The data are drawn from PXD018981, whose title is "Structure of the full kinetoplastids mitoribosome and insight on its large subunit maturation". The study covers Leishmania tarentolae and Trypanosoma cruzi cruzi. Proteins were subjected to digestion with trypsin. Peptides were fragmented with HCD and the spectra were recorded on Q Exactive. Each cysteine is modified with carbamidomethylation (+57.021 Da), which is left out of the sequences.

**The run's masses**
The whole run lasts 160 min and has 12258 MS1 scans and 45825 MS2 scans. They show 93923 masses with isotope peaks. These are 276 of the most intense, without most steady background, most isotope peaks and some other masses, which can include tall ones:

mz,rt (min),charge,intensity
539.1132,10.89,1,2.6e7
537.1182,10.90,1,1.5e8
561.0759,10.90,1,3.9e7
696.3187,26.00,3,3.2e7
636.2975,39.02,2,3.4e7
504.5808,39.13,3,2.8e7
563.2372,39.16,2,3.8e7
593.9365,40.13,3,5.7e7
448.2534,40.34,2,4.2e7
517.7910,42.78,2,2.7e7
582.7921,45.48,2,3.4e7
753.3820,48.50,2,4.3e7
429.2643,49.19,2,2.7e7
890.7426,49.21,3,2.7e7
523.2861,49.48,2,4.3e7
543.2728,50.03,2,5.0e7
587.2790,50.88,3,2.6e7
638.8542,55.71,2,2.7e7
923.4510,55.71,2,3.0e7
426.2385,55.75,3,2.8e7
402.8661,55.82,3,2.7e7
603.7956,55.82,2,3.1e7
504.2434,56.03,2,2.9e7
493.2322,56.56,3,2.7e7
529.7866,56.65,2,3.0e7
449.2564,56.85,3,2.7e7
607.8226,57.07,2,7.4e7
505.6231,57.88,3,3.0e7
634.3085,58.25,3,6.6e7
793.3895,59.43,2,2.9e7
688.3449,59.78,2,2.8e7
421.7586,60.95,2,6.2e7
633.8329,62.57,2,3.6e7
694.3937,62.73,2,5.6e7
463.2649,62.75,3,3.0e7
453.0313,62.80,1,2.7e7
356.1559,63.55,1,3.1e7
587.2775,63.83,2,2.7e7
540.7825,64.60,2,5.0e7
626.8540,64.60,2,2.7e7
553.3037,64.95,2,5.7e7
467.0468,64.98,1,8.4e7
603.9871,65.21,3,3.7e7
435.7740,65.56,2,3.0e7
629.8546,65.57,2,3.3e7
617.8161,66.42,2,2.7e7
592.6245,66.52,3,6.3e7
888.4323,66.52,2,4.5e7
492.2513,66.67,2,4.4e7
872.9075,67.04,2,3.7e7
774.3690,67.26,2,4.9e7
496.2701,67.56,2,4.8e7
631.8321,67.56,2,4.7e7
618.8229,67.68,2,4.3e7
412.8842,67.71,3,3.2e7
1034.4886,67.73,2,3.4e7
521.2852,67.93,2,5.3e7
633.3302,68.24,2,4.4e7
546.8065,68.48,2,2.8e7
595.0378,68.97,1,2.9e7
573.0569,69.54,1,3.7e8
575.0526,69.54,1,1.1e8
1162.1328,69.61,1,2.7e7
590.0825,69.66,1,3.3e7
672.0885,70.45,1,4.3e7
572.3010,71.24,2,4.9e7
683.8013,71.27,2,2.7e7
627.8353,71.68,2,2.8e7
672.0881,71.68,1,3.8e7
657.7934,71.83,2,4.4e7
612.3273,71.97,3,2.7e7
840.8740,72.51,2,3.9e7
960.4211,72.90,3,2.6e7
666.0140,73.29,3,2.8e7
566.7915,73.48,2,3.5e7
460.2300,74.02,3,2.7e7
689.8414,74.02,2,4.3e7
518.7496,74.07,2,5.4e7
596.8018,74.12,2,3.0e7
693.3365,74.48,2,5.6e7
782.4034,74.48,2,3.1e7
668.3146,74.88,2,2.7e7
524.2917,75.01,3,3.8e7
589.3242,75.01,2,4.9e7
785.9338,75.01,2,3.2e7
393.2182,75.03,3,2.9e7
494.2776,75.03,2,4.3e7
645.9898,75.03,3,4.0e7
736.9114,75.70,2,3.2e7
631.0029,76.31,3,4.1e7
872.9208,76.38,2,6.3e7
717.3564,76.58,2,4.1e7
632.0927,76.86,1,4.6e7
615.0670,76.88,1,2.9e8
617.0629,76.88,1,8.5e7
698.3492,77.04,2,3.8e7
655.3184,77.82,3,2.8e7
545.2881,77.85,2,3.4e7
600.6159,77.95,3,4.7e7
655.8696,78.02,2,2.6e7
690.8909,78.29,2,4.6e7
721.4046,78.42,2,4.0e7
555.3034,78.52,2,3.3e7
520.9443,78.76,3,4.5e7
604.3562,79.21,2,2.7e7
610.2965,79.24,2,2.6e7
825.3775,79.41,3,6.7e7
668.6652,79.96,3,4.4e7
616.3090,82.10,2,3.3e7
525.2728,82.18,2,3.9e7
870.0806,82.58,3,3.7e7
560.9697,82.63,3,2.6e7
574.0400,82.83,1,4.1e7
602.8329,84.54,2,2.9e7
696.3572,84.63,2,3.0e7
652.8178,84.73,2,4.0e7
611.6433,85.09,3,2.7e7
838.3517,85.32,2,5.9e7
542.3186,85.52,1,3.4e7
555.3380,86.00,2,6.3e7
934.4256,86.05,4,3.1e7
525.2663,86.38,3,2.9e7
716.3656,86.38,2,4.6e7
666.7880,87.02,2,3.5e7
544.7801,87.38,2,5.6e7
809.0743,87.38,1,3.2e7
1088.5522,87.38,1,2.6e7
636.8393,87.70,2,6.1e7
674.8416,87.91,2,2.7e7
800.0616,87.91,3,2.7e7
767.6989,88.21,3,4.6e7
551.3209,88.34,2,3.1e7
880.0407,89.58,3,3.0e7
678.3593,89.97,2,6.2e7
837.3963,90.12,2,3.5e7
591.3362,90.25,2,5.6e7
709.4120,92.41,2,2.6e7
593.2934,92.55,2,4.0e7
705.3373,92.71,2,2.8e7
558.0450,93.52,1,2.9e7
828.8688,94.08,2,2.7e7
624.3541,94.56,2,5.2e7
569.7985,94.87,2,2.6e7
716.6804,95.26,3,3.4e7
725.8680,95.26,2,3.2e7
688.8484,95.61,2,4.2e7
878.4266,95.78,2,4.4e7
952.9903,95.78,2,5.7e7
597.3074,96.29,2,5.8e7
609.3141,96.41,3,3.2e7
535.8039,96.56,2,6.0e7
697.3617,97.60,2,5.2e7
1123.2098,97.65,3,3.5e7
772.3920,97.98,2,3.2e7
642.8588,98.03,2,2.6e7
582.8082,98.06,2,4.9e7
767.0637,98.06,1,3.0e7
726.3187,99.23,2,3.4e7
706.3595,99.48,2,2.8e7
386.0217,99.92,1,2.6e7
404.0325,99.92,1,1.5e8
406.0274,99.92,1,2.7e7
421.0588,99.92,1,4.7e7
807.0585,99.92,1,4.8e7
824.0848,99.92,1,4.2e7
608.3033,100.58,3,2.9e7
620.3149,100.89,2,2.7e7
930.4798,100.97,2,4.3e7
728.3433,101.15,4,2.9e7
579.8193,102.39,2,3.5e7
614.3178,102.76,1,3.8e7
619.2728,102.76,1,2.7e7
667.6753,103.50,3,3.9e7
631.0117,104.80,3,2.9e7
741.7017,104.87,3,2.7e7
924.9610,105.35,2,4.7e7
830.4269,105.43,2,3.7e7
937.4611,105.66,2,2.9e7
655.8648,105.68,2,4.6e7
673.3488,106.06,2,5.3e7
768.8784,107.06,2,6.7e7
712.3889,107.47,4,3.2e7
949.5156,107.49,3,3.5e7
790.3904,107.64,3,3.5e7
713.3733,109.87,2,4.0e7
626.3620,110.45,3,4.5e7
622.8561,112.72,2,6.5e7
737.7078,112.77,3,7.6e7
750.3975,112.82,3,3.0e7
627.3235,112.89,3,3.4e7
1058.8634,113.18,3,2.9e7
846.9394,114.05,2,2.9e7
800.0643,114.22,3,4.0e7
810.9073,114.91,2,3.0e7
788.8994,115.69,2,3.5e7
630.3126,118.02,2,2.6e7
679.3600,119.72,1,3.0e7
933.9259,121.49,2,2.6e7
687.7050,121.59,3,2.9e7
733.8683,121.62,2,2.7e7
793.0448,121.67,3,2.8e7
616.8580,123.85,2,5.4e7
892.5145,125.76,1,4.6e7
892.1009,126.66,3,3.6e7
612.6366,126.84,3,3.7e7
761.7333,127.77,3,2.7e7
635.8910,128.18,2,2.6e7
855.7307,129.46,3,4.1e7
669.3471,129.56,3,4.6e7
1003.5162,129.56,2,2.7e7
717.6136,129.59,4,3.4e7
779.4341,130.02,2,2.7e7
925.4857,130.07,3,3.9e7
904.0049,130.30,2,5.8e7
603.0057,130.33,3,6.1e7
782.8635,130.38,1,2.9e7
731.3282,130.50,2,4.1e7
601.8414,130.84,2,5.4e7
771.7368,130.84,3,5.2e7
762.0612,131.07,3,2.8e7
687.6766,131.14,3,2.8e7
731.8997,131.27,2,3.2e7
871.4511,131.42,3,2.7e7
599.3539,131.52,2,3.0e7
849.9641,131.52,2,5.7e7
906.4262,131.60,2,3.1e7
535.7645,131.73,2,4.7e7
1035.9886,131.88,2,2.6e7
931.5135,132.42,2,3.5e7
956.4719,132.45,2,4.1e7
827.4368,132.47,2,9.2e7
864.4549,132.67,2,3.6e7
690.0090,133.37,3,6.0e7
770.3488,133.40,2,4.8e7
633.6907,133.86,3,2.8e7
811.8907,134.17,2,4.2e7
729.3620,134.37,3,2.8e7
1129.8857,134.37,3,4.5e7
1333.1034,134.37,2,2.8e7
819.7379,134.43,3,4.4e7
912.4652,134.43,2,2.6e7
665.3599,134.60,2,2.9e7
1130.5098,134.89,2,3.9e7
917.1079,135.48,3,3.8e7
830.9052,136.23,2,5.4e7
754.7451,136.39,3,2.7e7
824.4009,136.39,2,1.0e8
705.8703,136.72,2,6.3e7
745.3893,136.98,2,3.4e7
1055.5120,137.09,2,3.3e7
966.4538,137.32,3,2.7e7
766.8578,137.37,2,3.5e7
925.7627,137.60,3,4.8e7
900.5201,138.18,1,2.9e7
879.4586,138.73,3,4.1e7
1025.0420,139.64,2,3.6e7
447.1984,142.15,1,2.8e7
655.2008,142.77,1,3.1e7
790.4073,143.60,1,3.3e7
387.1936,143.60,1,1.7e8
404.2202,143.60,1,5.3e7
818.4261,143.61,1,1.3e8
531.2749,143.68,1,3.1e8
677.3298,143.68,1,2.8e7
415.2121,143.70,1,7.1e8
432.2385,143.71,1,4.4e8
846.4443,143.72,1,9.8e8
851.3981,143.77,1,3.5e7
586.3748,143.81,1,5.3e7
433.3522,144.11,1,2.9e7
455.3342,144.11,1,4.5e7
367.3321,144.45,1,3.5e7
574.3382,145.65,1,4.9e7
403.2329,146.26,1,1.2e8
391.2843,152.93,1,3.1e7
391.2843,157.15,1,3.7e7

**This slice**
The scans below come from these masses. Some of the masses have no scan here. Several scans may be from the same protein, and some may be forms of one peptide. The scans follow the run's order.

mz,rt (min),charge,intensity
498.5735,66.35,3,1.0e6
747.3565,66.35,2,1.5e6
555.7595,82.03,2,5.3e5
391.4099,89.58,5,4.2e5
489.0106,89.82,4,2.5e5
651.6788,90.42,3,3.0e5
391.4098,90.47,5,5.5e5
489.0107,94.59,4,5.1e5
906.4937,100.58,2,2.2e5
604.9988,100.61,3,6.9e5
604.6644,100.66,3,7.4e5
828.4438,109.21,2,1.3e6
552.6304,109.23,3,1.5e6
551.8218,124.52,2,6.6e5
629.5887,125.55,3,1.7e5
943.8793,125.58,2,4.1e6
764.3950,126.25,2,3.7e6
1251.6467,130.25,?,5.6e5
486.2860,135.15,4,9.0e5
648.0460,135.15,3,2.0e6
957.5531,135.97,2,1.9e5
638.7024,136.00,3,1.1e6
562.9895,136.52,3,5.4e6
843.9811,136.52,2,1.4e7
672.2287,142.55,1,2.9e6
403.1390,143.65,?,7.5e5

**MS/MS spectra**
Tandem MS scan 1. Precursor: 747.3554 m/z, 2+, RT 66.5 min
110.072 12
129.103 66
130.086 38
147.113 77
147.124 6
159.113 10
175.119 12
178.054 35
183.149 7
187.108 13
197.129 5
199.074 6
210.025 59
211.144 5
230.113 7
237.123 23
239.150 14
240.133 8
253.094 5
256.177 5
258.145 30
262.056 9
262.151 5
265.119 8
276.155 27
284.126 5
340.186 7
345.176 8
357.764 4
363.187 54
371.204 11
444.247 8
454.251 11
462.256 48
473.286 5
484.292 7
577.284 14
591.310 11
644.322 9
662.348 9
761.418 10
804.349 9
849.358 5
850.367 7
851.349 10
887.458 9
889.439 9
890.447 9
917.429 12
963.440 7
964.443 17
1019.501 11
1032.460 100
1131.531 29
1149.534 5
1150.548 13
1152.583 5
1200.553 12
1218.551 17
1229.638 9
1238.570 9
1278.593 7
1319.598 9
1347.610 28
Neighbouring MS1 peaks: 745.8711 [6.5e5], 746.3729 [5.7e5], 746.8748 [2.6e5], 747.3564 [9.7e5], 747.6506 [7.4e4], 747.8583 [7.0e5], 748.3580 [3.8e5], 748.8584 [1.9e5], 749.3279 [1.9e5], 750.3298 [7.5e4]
Possible sequences:
#1 VRDLCCIDVSEK: confident, 99%
From: Uncharacterized protein (LtaPh_3021500, A0A640KTF1)
Matched peaks: y1-H2O (129.103) | y1-NH3 (130.086) | y1 (147.113) | internal-VS-CO (159.113) | internal-VS (187.108) | b2-NH3 (239.150) | b2 (256.177) | y2-H2O (258.145) | y2 (276.155) | y3-H2O (345.176) | y3 (363.187) | b3 (371.204) | y4-H2O (444.247) | y4 (462.256) | b4 (484.292) | y5 (577.284) | b5 (644.322) | b6 (804.349) | a7 (889.439) | a7 13C (890.447) | b7 (917.429) | b8 (1032.460) | b9 (1131.531) | b10-H2O (1200.553) | b10 (1218.551) | b11 (1347.610)

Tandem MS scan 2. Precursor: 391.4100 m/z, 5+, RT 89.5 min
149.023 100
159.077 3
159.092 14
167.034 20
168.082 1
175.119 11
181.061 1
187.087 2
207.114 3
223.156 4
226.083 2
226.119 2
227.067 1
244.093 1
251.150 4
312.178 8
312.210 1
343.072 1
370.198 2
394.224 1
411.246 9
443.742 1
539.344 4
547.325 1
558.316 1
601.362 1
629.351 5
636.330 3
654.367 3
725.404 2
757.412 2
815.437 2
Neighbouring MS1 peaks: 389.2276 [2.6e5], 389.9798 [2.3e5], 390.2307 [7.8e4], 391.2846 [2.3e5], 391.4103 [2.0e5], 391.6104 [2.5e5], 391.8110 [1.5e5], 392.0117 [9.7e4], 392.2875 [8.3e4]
Possible sequences:
#1 HIHLGAWAVQDADKVHR: confident, 99%
From: Uncharacterized protein (LtaPh_3021500, A0A640KTF1)
Matched peaks: immonium W (159.092) | y1 (175.119) | a2 (223.156) | b2 (251.150) | y2 (312.178) | b3-H2O (370.198) | y3-NH3 (394.224) | y3 (411.246) | b8(2+) (443.742) | y4 (539.344) | b5 (558.316) | a6 (601.362) | b6 (629.351) | y5 (654.367) | y6 (725.404) | b7 (815.437)

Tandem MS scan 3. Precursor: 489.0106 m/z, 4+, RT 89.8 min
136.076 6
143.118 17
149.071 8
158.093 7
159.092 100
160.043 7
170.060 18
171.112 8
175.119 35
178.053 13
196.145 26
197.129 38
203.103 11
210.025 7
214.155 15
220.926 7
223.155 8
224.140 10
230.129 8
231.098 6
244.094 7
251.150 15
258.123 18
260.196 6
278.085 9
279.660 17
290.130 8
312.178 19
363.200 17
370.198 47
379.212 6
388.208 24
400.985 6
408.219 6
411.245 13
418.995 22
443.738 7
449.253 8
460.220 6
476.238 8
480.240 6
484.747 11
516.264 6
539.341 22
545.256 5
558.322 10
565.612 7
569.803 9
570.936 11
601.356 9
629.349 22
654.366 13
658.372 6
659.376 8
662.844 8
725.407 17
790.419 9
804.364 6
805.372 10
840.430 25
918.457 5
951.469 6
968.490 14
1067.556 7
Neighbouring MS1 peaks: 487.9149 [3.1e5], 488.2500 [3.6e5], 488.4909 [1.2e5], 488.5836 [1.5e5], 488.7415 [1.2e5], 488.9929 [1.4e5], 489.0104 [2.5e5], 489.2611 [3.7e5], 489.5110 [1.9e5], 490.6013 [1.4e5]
The same neutral mass as scan 2, at another charge and at about the same time. Recurring here: that scan's b6, b8(2+), y1, y2, y3, y4, y5 and y6.
Possible sequences:
#1 HIHLGAWAVQDADKVHR: confident, 99%
From: Uncharacterized protein (LtaPh_3021500, A0A640KTF1)
Matched peaks: internal-LG-CO (143.118) | y1-NH3 (158.093) | immonium W (159.092) | internal-LG (171.112) | y1 (175.119) | a2 (223.155) | internal-AW-CO (230.129) | internal-QD (244.094) | b2 (251.150) | internal-AW (258.123) | b5(2+) (279.660) | y2 (312.178) | y6(2+) (363.200) | b3-H2O (370.198) | b3 (388.208) | b7(2+) (408.219) | y3 (411.245) | b8(2+) (443.738) | y8-NH3(2+) (476.238) | y8(2+) (484.747) | y4 (539.341) | b5 (558.322) | y10(2+) (569.803) | a6 (601.356) | b6 (629.349) | y5 (654.366) | y11(2+) (662.844) | y6 (725.407) | y7 (840.430) | y8-NH3 (951.469) | y8 (968.490) | y9 (1067.556)

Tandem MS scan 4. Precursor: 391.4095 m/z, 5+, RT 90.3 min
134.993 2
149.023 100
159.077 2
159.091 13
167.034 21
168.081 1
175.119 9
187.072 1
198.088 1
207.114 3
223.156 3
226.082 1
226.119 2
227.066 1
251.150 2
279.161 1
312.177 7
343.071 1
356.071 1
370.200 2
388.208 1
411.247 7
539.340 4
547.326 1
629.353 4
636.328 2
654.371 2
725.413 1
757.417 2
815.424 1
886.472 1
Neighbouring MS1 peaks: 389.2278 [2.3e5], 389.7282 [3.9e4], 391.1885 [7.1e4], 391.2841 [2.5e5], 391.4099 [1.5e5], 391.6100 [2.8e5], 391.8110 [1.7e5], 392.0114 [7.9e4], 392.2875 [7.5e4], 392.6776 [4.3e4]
The same neutral mass as scan 3, in a different charge state and at about the same time. The peaks in common include scan 3's b3, b6, y1, y2, y3, y4, y5 and y6.
Possible sequences:
#1 HIHLGAWAVQDADKVHR: confident, 99%
From: Uncharacterized protein (LtaPh_3021500, A0A640KTF1)
Matched peaks: immonium W (159.091) | y1 (175.119) | a2 (223.156) | b2 (251.150) | y2 (312.177) | b3-H2O (370.200) | b3 (388.208) | y3 (411.247) | y4 (539.340) | b6 (629.353) | y5 (654.371) | y6 (725.413) | b7 (815.424) | b8 (886.472)

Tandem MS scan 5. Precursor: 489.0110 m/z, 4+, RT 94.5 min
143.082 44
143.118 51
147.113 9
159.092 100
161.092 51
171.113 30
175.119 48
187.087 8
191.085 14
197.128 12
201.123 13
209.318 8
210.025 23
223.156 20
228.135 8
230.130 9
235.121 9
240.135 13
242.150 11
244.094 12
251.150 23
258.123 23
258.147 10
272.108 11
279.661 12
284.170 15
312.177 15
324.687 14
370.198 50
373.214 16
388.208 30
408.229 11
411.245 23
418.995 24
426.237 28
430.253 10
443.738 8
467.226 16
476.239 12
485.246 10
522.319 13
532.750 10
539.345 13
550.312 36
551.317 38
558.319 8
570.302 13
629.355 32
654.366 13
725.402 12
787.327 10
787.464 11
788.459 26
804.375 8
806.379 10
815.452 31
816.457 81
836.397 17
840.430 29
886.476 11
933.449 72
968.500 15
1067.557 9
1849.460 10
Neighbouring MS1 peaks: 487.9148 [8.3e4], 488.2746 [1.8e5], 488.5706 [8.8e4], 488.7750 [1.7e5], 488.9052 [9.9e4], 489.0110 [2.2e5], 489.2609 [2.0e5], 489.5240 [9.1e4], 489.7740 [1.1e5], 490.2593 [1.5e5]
Same neutral mass as scan 2, at another charge, but 5 min later. Recurring here: scan 2's b6, b8(2+), y1, y2, y3, y4, y5 and y6.
Possible sequences:
#1 HIHLGAWAVQDADKVHR: confident, 99%
From: Uncharacterized protein (LtaPh_3021500, A0A640KTF1)
Matched peaks: immonium W (159.092) | y1 (175.119) | a2 (223.156) | b4-H2O(2+) (242.150) | b2 (251.150) | b5(2+) (279.661) | y2 (312.177) | b3-H2O (370.198) | b3 (388.208) | y3 (411.245) | b8(2+) (443.738) | y8-NH3(2+) (476.239) | y4-NH3 (522.319) | y4 (539.345) | b5 (558.319) | b6 (629.355) | y5 (654.366) | y6 (725.402) | y7 (840.430) | b8 (886.476) | y8 (968.500) | y9 (1067.557)

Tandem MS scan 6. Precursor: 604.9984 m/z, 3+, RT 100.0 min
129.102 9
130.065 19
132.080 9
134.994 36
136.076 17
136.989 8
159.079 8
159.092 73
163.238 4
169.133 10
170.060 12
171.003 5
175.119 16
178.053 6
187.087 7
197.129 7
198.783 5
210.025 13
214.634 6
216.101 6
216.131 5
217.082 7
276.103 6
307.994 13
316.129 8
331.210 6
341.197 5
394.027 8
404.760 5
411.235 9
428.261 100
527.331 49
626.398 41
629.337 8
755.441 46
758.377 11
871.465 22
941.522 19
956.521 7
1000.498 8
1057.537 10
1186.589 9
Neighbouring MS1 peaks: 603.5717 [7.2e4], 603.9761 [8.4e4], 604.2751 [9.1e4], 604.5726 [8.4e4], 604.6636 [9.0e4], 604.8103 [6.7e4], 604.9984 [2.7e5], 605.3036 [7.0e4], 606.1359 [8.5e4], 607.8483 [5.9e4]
Possible sequences:
#1 RKQTDELWEVVPVGR as its M+1 isotope: confident, 99%
From: Uncharacterized protein (LtaPh_3021500, A0A640KTF1)
Matched peaks: immonium W (159.092) | internal-VP-CO (169.133) | y1 (175.119) | internal-VP (197.129) | y4(2+) (214.634) | internal-TD (217.082) | internal-WE (316.129) | y3 (331.210) | y4-NH3 (411.235) | y4 (428.261) | y5 (527.331) | y6 (626.398) | b5 (629.337) | y7 (755.441) | b6 (758.377) | b7 (871.465) | y8 (941.522) | b8 (1057.537) | b9 (1186.589)

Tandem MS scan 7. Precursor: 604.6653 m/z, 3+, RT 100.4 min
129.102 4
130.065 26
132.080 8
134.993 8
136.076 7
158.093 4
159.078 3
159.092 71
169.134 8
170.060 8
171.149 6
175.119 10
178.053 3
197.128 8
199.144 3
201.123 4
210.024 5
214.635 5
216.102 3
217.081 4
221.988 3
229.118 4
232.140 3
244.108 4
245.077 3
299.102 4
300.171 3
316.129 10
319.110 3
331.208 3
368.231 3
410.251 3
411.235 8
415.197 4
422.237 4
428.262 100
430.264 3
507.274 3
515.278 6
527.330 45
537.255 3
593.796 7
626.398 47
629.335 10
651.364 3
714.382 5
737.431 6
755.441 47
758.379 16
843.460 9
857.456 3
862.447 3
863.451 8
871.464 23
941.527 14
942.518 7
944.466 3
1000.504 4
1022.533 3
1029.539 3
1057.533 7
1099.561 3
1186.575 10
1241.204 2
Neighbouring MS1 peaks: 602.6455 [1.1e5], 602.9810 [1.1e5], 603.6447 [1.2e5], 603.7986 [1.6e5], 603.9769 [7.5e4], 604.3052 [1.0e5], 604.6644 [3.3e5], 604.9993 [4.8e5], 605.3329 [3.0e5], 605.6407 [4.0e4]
Possible sequences:
#1 RKQTDELWEVVPVGR: confident, 99%
From: Uncharacterized protein (LtaPh_3021500, A0A640KTF1)
Matched peaks: y1-NH3 (158.093) | immonium W (159.092) | internal-VP-CO (169.134) | internal-VV-CO (171.149) | y1 (175.119) | internal-VP (197.128) | internal-VV (199.144) | internal-EV-CO (201.123) | y4(2+) (214.635) | internal-TD (217.081) | internal-EV (229.118) | y2 (232.140) | internal-DE (245.077) | internal-LW (300.171) | internal-WE (316.129) | y3 (331.208) | y4-H2O (410.251) | y4-NH3 (411.235) | internal-WEV (415.197) | y4 (428.262) | y5 (527.330) | b9(2+) (593.796) | y6 (626.398) | b5 (629.335) | y7-H2O (737.431) | y7 (755.441) | b6 (758.379) | b7 (871.464) | y8 (941.527) | b8 (1057.533) | b9 (1186.575)

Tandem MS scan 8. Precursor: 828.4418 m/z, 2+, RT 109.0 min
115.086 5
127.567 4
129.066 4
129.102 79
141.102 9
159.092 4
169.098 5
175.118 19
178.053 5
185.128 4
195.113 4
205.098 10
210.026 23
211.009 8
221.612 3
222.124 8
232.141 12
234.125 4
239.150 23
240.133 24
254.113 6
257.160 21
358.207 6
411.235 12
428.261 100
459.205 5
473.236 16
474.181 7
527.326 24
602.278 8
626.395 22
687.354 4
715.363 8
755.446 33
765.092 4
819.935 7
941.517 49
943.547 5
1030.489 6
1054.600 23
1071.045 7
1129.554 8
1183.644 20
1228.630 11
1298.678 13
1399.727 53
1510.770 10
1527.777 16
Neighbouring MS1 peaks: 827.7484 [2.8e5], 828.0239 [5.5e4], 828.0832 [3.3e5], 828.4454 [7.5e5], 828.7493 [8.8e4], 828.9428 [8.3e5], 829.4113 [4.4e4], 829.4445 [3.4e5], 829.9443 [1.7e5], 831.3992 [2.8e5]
Against scan 7, this peptide measures about 156.11 Da lighter. Shared peaks include scan 7's y1, y2, y4, y5, y6, y7 and y8. Shifted by that mass: that scan's b5 to 473.236 (b4 here), b6 to 602.278 (b5 here), b7 to 715.363 (b6 here), b9 to 1030.489 (b8 here).
Possible sequences:
#1 KQTDELWEVVPVGR: confident, 99%
From: Uncharacterized protein (LtaPh_3021500, A0A640KTF1)
Matched peaks: immonium W (159.092) | y1 (175.118) | y2 (232.141) | b2-H2O (239.150) | b2-NH3 (240.133) | b2 (257.160) | b3 (358.207) | y4-NH3 (411.235) | y4 (428.261) | internal-TDEL (459.205) | b4 (473.236) | internal-QTDE (474.181) | y5 (527.326) | b5 (602.278) | y6 (626.395) | b6 (715.363) | y7 (755.446) | p-NH3(2+) (819.935) | y8 (941.517) | b8 (1030.489) | y9 (1054.600) | b9 (1129.554) | y10 (1183.644) | b10 (1228.630) | y11 (1298.678) | y12 (1399.727) | y13-NH3 (1510.770) | y13 (1527.777)

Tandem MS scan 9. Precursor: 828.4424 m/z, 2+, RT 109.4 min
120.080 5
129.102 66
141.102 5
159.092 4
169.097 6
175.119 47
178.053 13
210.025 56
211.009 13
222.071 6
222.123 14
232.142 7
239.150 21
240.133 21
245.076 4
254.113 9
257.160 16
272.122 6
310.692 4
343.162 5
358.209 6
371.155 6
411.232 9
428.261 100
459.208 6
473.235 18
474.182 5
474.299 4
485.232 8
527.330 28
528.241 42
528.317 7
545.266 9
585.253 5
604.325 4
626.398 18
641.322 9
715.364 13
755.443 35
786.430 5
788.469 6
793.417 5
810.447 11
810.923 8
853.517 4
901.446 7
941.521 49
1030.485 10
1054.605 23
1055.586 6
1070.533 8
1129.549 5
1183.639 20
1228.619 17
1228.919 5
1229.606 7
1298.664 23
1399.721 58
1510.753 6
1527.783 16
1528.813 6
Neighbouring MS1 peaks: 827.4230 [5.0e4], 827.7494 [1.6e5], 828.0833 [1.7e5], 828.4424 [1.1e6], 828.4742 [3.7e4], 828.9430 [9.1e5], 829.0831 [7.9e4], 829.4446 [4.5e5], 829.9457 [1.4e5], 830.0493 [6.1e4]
The same precursor as scan 8 and at about the same time. Shared peaks include scan 8's y6, y7, y8, y9, y10, y11, y12 and y13.
Possible sequences:
#1 KQTDELWEVVPVGR: confident, 99%
From: Uncharacterized protein (LtaPh_3021500, A0A640KTF1)
Matched peaks: immonium W (159.092) | y1 (175.119) | y2 (232.142) | b2-H2O (239.150) | b2-NH3 (240.133) | internal-DE (245.076) | b2 (257.160) | b3 (358.209) | y4-NH3 (411.232) | y4 (428.261) | internal-TDEL (459.208) | b4 (473.235) | internal-QTDE (474.182) | y5 (527.330) | b5-NH3 (585.253) | y6 (626.398) | y11-NH3(2+) (641.322) | b6 (715.364) | y7 (755.443) | b7 (901.446) | y8 (941.521) | b8 (1030.485) | y9 (1054.605) | b9 (1129.549) | y10 (1183.639) | b10 (1228.619) | y11 (1298.664) | y12 (1399.721) | y13-NH3 (1510.753) | y13 (1527.783)

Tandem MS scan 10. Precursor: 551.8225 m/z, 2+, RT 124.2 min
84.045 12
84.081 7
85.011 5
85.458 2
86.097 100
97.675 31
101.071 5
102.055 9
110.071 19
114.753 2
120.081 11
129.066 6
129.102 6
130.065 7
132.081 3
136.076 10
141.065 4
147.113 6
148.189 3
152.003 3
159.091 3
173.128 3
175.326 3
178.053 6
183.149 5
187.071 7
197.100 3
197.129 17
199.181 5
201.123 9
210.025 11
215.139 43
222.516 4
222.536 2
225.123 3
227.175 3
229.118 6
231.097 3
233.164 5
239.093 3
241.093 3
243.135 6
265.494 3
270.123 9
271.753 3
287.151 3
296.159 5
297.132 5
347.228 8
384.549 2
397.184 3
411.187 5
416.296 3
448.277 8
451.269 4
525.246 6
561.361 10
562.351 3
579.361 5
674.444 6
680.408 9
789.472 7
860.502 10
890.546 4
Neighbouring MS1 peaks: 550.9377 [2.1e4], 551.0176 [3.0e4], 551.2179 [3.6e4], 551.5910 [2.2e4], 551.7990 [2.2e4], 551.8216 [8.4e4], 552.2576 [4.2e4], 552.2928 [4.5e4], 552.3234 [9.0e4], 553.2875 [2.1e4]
Possible sequences:
#1 EIADILTSLK: confident, 99%
From: Uncharacterized protein (LtaPh_3021500, A0A640KTF1)
Matched peaks: immonium E-H2O (84.045) | immonium K-NH3 (84.081) | immonium L/I (86.097) | a1 (102.055) | y1-H2O (129.102) | y1 (147.113) | internal-SL-CO (173.128) | internal-AD (187.071) | internal-IL-CO (199.181) | internal-SL (201.123) | a2 (215.139) | b2-H2O (225.123) | internal-IL (227.175) | internal-DI (229.118) | b2 (243.135) | b3-H2O (296.159) | y3 (347.228) | b4-H2O (411.187) | y4 (448.277) | y5 (561.361) | y6 (674.444) | y7 (789.472) | y8 (860.502)

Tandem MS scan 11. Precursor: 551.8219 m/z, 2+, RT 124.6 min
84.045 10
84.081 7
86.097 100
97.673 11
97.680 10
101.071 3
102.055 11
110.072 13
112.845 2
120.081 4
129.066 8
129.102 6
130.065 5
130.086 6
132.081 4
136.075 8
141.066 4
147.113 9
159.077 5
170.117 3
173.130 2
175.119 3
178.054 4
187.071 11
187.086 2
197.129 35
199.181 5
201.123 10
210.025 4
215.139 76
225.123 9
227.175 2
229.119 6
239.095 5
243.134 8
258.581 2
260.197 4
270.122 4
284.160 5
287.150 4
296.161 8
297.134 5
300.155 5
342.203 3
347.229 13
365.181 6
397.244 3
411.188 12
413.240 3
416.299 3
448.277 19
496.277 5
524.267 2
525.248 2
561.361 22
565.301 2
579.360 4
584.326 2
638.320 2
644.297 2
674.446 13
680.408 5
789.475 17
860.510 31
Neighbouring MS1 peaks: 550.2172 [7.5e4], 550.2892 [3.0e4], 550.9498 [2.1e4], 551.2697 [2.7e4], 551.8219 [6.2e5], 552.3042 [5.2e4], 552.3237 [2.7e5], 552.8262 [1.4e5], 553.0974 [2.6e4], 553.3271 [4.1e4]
Same precursor as scan 10 and at about the same time. Shared peaks include that scan's b2, y1, y3, y4, y5, y6, y7 and y8.
Possible sequences:
#1 EIADILTSLK: confident, 99%
From: Uncharacterized protein (LtaPh_3021500, A0A640KTF1)
Matched peaks: immonium E-H2O (84.045) | immonium K-NH3 (84.081) | immonium L/I (86.097) | a1 (102.055) | y1-H2O (129.102) | y1-NH3 (130.086) | y1 (147.113) | internal-AD-CO (159.077) | internal-SL-CO (173.130) | internal-AD (187.071) | internal-IL-CO (199.181) | internal-SL (201.123) | a2 (215.139) | b2-H2O (225.123) | internal-IL (227.175) | internal-DI (229.119) | b2 (243.134) | y2 (260.197) | b3-H2O (296.161) | internal-IAD (300.155) | internal-DIL (342.203) | y3 (347.229) | b4-H2O (411.188) | internal-IADI (413.240) | y4 (448.277) | b5-H2O (524.267) | y5 (561.361) | y6 (674.446) | y7 (789.475) | y8 (860.510)

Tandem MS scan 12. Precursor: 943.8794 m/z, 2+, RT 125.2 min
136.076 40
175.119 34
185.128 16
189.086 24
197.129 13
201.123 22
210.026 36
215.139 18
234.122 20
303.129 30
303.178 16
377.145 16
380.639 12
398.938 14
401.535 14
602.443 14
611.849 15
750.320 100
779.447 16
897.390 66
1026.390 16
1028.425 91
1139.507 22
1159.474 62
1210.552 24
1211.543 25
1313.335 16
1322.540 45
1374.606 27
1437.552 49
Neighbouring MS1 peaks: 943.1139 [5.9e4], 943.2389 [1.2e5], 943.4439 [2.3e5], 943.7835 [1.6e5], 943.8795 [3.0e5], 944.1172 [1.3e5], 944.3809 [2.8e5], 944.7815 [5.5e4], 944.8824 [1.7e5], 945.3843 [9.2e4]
Possible sequences:
#1 TSNFDYMMFGTCEGAR: confident, 99%
From: Uncharacterized protein (LtaPh_3021500, A0A640KTF1)
Matched peaks: immonium Y (136.076) | y1 (175.119) | b2 (189.086) | b3 (303.129) | y3 (303.178) | internal-NFD (377.145) | y7 (750.320) | y8 (897.390) | y9 (1028.425) | y10 (1159.474) | y11 (1322.540) | y12 (1437.552)

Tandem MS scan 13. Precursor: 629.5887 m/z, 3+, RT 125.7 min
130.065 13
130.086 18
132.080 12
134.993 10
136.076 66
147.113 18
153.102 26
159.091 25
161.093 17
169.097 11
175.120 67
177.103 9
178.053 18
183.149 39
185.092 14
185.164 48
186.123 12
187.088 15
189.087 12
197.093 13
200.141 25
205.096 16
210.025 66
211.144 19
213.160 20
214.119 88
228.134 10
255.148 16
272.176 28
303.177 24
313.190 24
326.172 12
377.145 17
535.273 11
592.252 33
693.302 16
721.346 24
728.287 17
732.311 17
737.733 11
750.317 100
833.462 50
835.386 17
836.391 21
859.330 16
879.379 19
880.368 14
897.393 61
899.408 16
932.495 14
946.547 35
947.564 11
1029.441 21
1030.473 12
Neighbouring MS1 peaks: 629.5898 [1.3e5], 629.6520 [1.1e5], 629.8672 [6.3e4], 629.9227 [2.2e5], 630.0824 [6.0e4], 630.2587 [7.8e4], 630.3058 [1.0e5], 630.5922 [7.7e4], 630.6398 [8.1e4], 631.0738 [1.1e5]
Same neutral mass as scan 12, in a different charge state and at about the same time. The peaks in common include that scan's b2, y1, y3, y7 and y8.
Possible sequences:
#1 TSNFDYMMFGTCEGAR: confident, 99%
From: Uncharacterized protein (LtaPh_3021500, A0A640KTF1)
Matched peaks: immonium Y (136.076) | a2 (161.093) | y1 (175.120) | b2 (189.087) | y3 (303.177) | internal-NFD (377.145) | y5 (592.252) | y6 (693.302) | b6 (728.287) | y7-H2O (732.311) | y7 (750.317) | b7 (859.330) | y8-H2O (879.379) | y8-NH3 (880.368) | y8 (897.393)

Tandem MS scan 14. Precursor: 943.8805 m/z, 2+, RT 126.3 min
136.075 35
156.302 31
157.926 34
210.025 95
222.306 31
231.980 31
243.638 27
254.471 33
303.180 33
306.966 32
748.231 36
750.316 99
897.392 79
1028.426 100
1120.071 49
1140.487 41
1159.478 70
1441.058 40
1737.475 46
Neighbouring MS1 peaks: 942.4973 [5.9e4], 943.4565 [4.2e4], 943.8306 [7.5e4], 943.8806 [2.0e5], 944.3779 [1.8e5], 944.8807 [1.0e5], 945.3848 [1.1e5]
Same neutral mass as scan 13, at another charge. Shared peaks include scan 13's y3, y7 and y8.
Possible sequences:
#1 TSNFDYMMFGTCEGAR: probable, 90%
From: Uncharacterized protein (LtaPh_3021500, A0A640KTF1)
Matched peaks: immonium Y (136.075) | y3 (303.180) | y7 (750.316) | y8 (897.392) | y9 (1028.426) | y10 (1159.478)

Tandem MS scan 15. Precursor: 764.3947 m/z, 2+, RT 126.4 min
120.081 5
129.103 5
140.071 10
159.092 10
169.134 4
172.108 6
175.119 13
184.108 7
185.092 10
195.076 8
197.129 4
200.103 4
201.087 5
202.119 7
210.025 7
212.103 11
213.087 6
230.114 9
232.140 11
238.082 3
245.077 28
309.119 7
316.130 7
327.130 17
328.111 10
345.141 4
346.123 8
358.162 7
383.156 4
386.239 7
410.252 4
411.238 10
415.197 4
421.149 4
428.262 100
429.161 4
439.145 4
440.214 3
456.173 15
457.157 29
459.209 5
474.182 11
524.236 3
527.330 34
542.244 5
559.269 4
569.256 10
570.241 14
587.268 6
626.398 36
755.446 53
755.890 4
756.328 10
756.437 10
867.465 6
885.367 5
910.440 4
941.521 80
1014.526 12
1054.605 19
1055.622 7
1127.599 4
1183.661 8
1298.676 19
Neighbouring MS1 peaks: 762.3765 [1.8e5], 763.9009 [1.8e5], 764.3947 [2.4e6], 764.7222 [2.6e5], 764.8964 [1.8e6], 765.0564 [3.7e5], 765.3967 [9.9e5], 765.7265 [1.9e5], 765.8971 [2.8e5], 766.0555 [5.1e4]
Relative to scan 8, the neutral mass is about 128.09 Da lighter. Shared peaks include that scan's y2, y4, y5, y6, y7, y8, y9 and y11. Shifted by that mass: scan 8's b3 to 230.114 (b2 here), b4 to 345.141 (b3 here), b5 to 474.182 (b4 here), b6 to 587.268 (b5 here).
Possible sequences:
#1 QTDELWEVVPVGR: confident, 99%
From: Uncharacterized protein (LtaPh_3021500, A0A640KTF1)
Matched peaks: immonium W (159.092) | internal-VP-CO (169.134) | y1 (175.119) | internal-VP (197.129) | a2 (202.119) | b2-H2O (212.103) | b2-NH3 (213.087) | b2 (230.114) | y2 (232.140) | internal-DE (245.077) | internal-WE (316.130) | b3-H2O (327.130) | b3-NH3 (328.111) | b3 (345.141) | internal-TDE (346.123) | internal-DEL (358.162) | y4-H2O (410.252) | y4-NH3 (411.238) | internal-WEV (415.197) | y4 (428.262) | b4-H2O (456.173) | b4-NH3 (457.157) | internal-TDEL (459.209) | b4 (474.182) | y5 (527.330) | a5 (559.269) | b5-H2O (569.256) | b5-NH3 (570.241) | b5 (587.268) | y6 (626.398) | y7 (755.446) | b7-NH3 (885.367) | y8 (941.521) | y9 (1054.605) | y11 (1298.676)

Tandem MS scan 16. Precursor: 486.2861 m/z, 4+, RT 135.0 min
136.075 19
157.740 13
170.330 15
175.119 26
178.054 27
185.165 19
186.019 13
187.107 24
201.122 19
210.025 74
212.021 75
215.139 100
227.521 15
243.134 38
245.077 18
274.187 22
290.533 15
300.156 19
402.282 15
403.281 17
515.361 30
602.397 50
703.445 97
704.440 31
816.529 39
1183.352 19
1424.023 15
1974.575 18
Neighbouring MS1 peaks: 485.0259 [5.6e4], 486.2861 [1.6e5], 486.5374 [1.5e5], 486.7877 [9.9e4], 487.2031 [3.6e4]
Possible sequences:
#1 LEDVKEIADILTSLKVR: confident, 99%
From: Uncharacterized protein (LtaPh_3021500, A0A640KTF1)
Matched peaks: y1 (175.119) | internal-SL (201.122) | a2 (215.139) | b2 (243.134) | internal-ED (245.077) | y2 (274.187) | internal-IAD (300.156) | y3 (402.282) | y4 (515.361) | y5 (602.397) | y6 (703.445) | y7 (816.529)

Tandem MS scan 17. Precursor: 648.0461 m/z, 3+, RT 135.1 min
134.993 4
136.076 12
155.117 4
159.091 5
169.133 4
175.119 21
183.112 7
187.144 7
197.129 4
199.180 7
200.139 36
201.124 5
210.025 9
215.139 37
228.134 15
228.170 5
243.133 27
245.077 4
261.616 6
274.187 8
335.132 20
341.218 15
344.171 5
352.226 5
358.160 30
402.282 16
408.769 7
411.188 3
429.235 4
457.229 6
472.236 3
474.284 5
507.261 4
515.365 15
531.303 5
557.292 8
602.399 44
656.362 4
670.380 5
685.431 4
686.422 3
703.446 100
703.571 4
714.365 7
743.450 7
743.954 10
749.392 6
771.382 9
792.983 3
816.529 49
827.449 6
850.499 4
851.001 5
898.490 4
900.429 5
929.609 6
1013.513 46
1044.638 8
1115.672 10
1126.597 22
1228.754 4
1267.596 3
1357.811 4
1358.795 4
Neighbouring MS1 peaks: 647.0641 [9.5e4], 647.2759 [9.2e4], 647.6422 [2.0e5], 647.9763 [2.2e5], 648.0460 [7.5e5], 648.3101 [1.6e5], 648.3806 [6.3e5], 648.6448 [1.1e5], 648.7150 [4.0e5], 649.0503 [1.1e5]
Same neutral mass as scan 16, at another charge and at about the same time. Shared peaks include that scan's b2, y1, y2, y3, y4, y5, y6 and y7.
Possible sequences:
#1 LEDVKEIADILTSLKVR: confident, 99%
From: Uncharacterized protein (LtaPh_3021500, A0A640KTF1)
Matched peaks: y1 (175.119) | internal-SL-H2O (183.112) | internal-SL (201.124) | a2 (215.139) | internal-VK (228.170) | b2 (243.133) | internal-ED (245.077) | y2 (274.187) | y6(2+) (352.226) | b3 (358.160) | y3 (402.282) | y7(2+) (408.769) | a4 (429.235) | b4 (457.229) | internal-EDVK (472.236) | b9(2+) (507.261) | y4 (515.365) | y5 (602.399) | y6-H2O (685.431) | y6-NH3 (686.422) | y6 (703.446) | b6 (714.365) | y13(2+) (743.450) | y13(2+) 13C (743.954) | y14(2+) (792.983) | y7 (816.529) | b7 (827.449) | y15(2+) (850.499) | y15(2+) 13C (851.001) | b8 (898.490) | y8 (929.609) | b9 (1013.513) | y9 (1044.638) | y10 (1115.672) | b10 (1126.597) | y11 (1228.754) | y12 (1357.811)

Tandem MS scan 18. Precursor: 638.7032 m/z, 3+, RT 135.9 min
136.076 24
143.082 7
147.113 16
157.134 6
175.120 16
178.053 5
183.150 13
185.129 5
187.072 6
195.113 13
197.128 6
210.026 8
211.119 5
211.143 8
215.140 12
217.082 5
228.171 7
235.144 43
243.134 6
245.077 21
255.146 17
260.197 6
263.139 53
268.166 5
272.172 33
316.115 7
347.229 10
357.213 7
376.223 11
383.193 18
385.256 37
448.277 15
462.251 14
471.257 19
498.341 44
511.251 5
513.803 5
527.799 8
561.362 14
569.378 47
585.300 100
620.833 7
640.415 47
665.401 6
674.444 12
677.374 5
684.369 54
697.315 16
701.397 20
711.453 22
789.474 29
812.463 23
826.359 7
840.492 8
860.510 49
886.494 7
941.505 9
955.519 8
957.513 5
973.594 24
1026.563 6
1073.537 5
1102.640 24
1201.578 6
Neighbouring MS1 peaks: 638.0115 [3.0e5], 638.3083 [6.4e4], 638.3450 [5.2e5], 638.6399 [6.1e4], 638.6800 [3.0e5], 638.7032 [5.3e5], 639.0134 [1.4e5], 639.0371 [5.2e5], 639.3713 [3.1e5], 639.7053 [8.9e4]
Relative to scan 10, the neutral mass is about 811.46 Da heavier. Shared peaks include that scan's y1, y3, y4, y5, y6, y7 and y8.
Possible sequences:
#1 ARLEDVKEIADILTSLK: confident, 99%
From: Uncharacterized protein (LtaPh_3021500, A0A640KTF1)
Matched peaks: y1 (147.113) | internal-IA-CO (157.134) | internal-IA (185.129) | internal-AD (187.072) | internal-LT-H2O (197.128) | b2-NH3 (211.119) | internal-LT (215.140) | internal-ED-CO (217.082) | internal-VK (228.171) | internal-LE (243.134) | internal-ED (245.077) | y2 (260.197) | y3 (347.229) | internal-VKE (357.213) | y4 (448.277) | b8-H2O(2+) (462.251) | b8(2+) (471.257) | b9(2+) (527.799) | y5 (561.362) | b5 (585.300) | b11(2+) (620.833) | y12(2+) (665.401) | y6 (674.444) | b12(2+) (677.374) | b6 (684.369) | y7 (789.474) | b7 (812.463) | y8 (860.510) | b8 (941.505) | y9 (973.594) | y10 (1102.640)
Likely also present: YVLPLGDGAADEAAALLPR, charge 3, m/z 638.01; its peaks: y1 (175.120) | b2 (263.139) | y2 (272.172) | b3 (376.223) | y3 (385.256) | y4 (498.341) | y5 (569.378) | y6 (640.415) | y7 (711.453) | y8 (840.492) | y9 (955.519) | y10 (1026.563) | b12 (1201.578)

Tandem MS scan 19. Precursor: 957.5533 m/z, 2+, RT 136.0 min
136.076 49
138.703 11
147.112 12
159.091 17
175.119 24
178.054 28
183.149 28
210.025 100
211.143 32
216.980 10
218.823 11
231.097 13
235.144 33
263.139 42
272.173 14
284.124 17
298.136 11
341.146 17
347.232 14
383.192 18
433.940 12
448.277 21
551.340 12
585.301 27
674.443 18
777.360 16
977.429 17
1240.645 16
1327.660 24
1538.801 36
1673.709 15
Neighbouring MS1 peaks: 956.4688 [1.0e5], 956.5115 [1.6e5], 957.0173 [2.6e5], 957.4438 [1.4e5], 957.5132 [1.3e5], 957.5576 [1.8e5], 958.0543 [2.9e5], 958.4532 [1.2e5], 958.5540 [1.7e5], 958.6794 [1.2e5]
Same neutral mass as scan 18, at another charge and at about the same time. Shared peaks include scan 18's b5, y1, y3, y4 and y6.
Possible sequences:
#1 ARLEDVKEIADILTSLK: probable, 90%
From: Uncharacterized protein (LtaPh_3021500, A0A640KTF1)
Matched peaks: y1 (147.112) | y3 (347.232) | y4 (448.277) | b5 (585.301) | y6 (674.443) | b11 (1240.645)

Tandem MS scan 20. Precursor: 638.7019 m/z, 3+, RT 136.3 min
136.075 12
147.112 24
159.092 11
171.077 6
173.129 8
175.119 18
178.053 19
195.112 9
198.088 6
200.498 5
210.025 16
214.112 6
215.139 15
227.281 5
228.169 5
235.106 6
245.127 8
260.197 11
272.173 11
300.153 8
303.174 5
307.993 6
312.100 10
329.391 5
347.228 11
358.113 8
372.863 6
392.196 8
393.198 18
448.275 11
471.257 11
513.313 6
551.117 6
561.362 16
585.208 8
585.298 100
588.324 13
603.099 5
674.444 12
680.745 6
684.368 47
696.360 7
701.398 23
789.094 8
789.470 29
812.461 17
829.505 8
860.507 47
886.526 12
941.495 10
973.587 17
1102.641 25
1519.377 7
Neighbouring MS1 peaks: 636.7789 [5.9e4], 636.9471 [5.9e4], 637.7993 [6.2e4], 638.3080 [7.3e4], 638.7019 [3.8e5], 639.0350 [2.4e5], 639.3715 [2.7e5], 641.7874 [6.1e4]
The same precursor as scan 18 and at about the same time. Recurring here: that scan's y3, y4, y5, y6, y7, y8, y9 and y10.
Possible sequences:
#1 ARLEDVKEIADILTSLK: confident, 99%
From: Uncharacterized protein (LtaPh_3021500, A0A640KTF1)
Matched peaks: y1 (147.112) | internal-LT (215.139) | internal-VK (228.169) | y2 (260.197) | internal-IAD (300.153) | y3 (347.228) | y4 (448.275) | b8(2+) (471.257) | y5 (561.362) | b5 (585.298) | y6 (674.444) | b6 (684.368) | y7 (789.470) | b7 (812.461) | y8 (860.507) | b8 (941.495) | y9 (973.587) | y10 (1102.641)

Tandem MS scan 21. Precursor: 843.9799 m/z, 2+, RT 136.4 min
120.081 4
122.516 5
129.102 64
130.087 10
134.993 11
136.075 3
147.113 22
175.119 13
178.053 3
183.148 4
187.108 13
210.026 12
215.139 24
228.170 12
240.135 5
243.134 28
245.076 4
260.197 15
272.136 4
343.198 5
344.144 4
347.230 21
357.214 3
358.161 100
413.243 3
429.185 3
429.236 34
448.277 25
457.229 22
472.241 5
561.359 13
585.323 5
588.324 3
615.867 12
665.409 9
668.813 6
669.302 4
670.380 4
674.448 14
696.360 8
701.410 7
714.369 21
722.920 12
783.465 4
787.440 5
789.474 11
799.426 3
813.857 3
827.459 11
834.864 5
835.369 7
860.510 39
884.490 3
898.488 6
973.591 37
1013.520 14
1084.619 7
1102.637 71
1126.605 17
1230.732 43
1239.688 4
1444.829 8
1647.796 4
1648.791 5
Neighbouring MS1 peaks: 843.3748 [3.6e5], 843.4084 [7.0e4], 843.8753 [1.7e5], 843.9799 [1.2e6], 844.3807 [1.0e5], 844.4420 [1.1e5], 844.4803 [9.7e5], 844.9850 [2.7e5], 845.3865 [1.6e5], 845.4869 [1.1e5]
Compared with scan 20, the neutral mass is about 227.14 Da lighter. Shared peaks include scan 20's y3, y4, y5, y6, y7, y8, y9 and y10. Moved by the same mass: that scan's b5 to 358.161 (b3 here), b6 to 457.229 (b4 here), b7 to 585.323 (b5 here), b8 to 714.369 (b6 here).
Possible sequences:
#1 LEDVKEIADILTSLK: confident, 99%
From: Uncharacterized protein (LtaPh_3021500, A0A640KTF1)
Matched peaks: y1-H2O (129.102) | y1-NH3 (130.087) | y1 (147.113) | a2 (215.139) | internal-VK (228.170) | b2 (243.134) | internal-ED (245.076) | y2 (260.197) | internal-DVK (343.198) | internal-EDV (344.144) | y3 (347.230) | internal-VKE (357.214) | b3 (358.161) | internal-IADI (413.243) | a4 (429.236) | y4 (448.277) | b4 (457.229) | internal-EDVK (472.241) | y5 (561.359) | b5 (585.323) | y11(2+) (615.867) | y12(2+) (665.409) | y6 (674.448) | b6-H2O (696.360) | b6 (714.369) | y13(2+) (722.920) | y14(2+) (787.440) | y7 (789.474) | b7 (827.459) | y8 (860.510) | b8 (898.488) | y9 (973.591) | b9 (1013.520) | y10-H2O (1084.619) | y10 (1102.637) | b10 (1126.605) | y11 (1230.732) | b11 (1239.688) | y13 (1444.829)

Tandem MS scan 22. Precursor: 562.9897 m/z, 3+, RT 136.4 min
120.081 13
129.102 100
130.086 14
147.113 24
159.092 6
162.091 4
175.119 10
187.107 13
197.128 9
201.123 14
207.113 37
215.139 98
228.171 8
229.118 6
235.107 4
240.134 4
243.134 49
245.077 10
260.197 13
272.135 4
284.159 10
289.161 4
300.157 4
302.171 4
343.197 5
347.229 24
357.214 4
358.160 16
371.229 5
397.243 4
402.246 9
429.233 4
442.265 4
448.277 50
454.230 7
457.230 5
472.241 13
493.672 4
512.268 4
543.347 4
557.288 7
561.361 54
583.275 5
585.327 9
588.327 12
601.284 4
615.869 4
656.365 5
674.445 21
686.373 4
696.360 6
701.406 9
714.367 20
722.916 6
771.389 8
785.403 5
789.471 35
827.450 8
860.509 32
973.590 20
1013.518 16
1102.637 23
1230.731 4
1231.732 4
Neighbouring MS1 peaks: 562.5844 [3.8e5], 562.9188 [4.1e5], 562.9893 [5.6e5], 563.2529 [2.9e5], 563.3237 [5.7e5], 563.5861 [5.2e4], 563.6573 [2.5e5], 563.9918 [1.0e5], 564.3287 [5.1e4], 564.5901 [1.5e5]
The same neutral mass as scan 21, in a different charge state and at about the same time. Shared peaks include scan 21's y6, y7, y8, y9, y10, y11, y11(2+) and y13(2+).
Possible sequences:
#1 LEDVKEIADILTSLK: confident, 99%
From: Uncharacterized protein (LtaPh_3021500, A0A640KTF1)
Matched peaks: y1-H2O (129.102) | y1-NH3 (130.086) | y1 (147.113) | internal-SL (201.123) | a2 (215.139) | internal-VK (228.171) | internal-DI (229.118) | b2 (243.134) | internal-ED (245.077) | y2 (260.197) | b5-H2O(2+) (284.159) | internal-IAD (300.157) | internal-LTS (302.171) | internal-DVK (343.197) | y3 (347.229) | internal-VKE (357.214) | b3 (358.160) | internal-KEI (371.229) | a4 (429.233) | internal-KEIA (442.265) | y4 (448.277) | b4 (457.230) | internal-EDVK (472.241) | y5-H2O (543.347) | y5 (561.361) | b5 (585.327) | y11(2+) (615.869) | y6 (674.445) | a6 (686.373) | b6-H2O (696.360) | b6 (714.367) | y13(2+) (722.916) | y7 (789.471) | b7 (827.450) | y8 (860.509) | y9 (973.590) | b9 (1013.518) | y10 (1102.637) | y11 (1230.731) | y11 13C (1231.732)

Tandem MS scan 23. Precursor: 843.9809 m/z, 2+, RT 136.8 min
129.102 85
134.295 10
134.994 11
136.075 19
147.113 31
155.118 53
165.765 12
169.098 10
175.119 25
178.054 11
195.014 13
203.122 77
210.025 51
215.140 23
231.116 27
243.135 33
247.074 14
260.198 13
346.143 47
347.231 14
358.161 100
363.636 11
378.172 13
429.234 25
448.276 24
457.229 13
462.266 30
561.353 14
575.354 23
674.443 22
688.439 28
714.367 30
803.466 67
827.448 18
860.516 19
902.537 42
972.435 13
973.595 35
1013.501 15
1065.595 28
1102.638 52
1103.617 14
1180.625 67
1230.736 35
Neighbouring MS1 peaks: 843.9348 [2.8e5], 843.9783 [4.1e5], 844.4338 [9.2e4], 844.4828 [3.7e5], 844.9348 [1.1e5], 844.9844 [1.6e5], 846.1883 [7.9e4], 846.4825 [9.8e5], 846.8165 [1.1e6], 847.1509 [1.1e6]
The same neutral mass as scan 22, at another charge and at about the same time. Shared peaks include scan 22's y3, y4, y5, y6, y8, y9, y10 and y11.
Possible sequences:
#1 LEDVKEIADILTSLK: confident, 99%
From: Uncharacterized protein (LtaPh_3021500, A0A640KTF1)
Matched peaks: y1-H2O (129.102) | y1 (147.113) | a2 (215.140) | b2 (243.135) | y2 (260.198) | y3 (347.231) | b3 (358.161) | a4 (429.234) | y4 (448.276) | b4 (457.229) | y5 (561.353) | y6 (674.443) | b6 (714.367) | b7 (827.448) | y8 (860.516) | y9 (973.595) | b9 (1013.501) | y10 (1102.638) | y11 (1230.736)

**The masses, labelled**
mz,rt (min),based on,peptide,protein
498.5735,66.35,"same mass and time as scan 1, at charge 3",VRDLCCIDVSEK,Uncharacterized protein (A0A640KTF1)
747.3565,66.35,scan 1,VRDLCCIDVSEK,Uncharacterized protein (A0A640KTF1)
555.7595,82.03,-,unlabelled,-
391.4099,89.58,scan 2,HIHLGAWAVQDADKVHR,Uncharacterized protein (A0A640KTF1)
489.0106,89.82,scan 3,HIHLGAWAVQDADKVHR,Uncharacterized protein (A0A640KTF1)
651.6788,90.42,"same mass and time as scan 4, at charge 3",HIHLGAWAVQDADKVHR,Uncharacterized protein (A0A640KTF1)
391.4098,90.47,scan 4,HIHLGAWAVQDADKVHR,Uncharacterized protein (A0A640KTF1)
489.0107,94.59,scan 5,HIHLGAWAVQDADKVHR,Uncharacterized protein (A0A640KTF1)
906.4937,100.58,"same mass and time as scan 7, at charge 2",RKQTDELWEVVPVGR,Uncharacterized protein (A0A640KTF1)
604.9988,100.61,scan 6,RKQTDELWEVVPVGR as its M+1 isotope,Uncharacterized protein (A0A640KTF1)
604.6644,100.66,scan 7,RKQTDELWEVVPVGR,Uncharacterized protein (A0A640KTF1)
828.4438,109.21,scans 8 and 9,KQTDELWEVVPVGR,Uncharacterized protein (A0A640KTF1)
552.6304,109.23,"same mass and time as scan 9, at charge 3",KQTDELWEVVPVGR,Uncharacterized protein (A0A640KTF1)
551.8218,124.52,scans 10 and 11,EIADILTSLK,Uncharacterized protein (A0A640KTF1)
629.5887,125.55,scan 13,TSNFDYMMFGTCEGAR,Uncharacterized protein (A0A640KTF1)
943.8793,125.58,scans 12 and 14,TSNFDYMMFGTCEGAR,Uncharacterized protein (A0A640KTF1)
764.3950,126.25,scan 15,QTDELWEVVPVGR,Uncharacterized protein (A0A640KTF1)
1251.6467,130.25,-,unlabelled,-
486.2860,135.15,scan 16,LEDVKEIADILTSLKVR,Uncharacterized protein (A0A640KTF1)
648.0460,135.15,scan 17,LEDVKEIADILTSLKVR,Uncharacterized protein (A0A640KTF1)
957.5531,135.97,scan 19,ARLEDVKEIADILTSLK,Uncharacterized protein (A0A640KTF1)
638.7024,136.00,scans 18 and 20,ARLEDVKEIADILTSLK,Uncharacterized protein (A0A640KTF1)
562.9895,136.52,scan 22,LEDVKEIADILTSLK,Uncharacterized protein (A0A640KTF1)
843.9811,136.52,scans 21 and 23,LEDVKEIADILTSLK,Uncharacterized protein (A0A640KTF1)
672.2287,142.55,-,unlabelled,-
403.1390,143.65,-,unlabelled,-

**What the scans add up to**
- Scans 1, 2, 3, 4, 5, 6, 7, 8, 9, 10, 11, 12, 13, 14, 15, 16, 17, 18, 19, 20, 21, 22 and 23: 10 peptides of Uncharacterized protein (LtaPh_3021500, A0A640KTF1). These scans cover residues 214-275 and 281-295 of its 368 residues.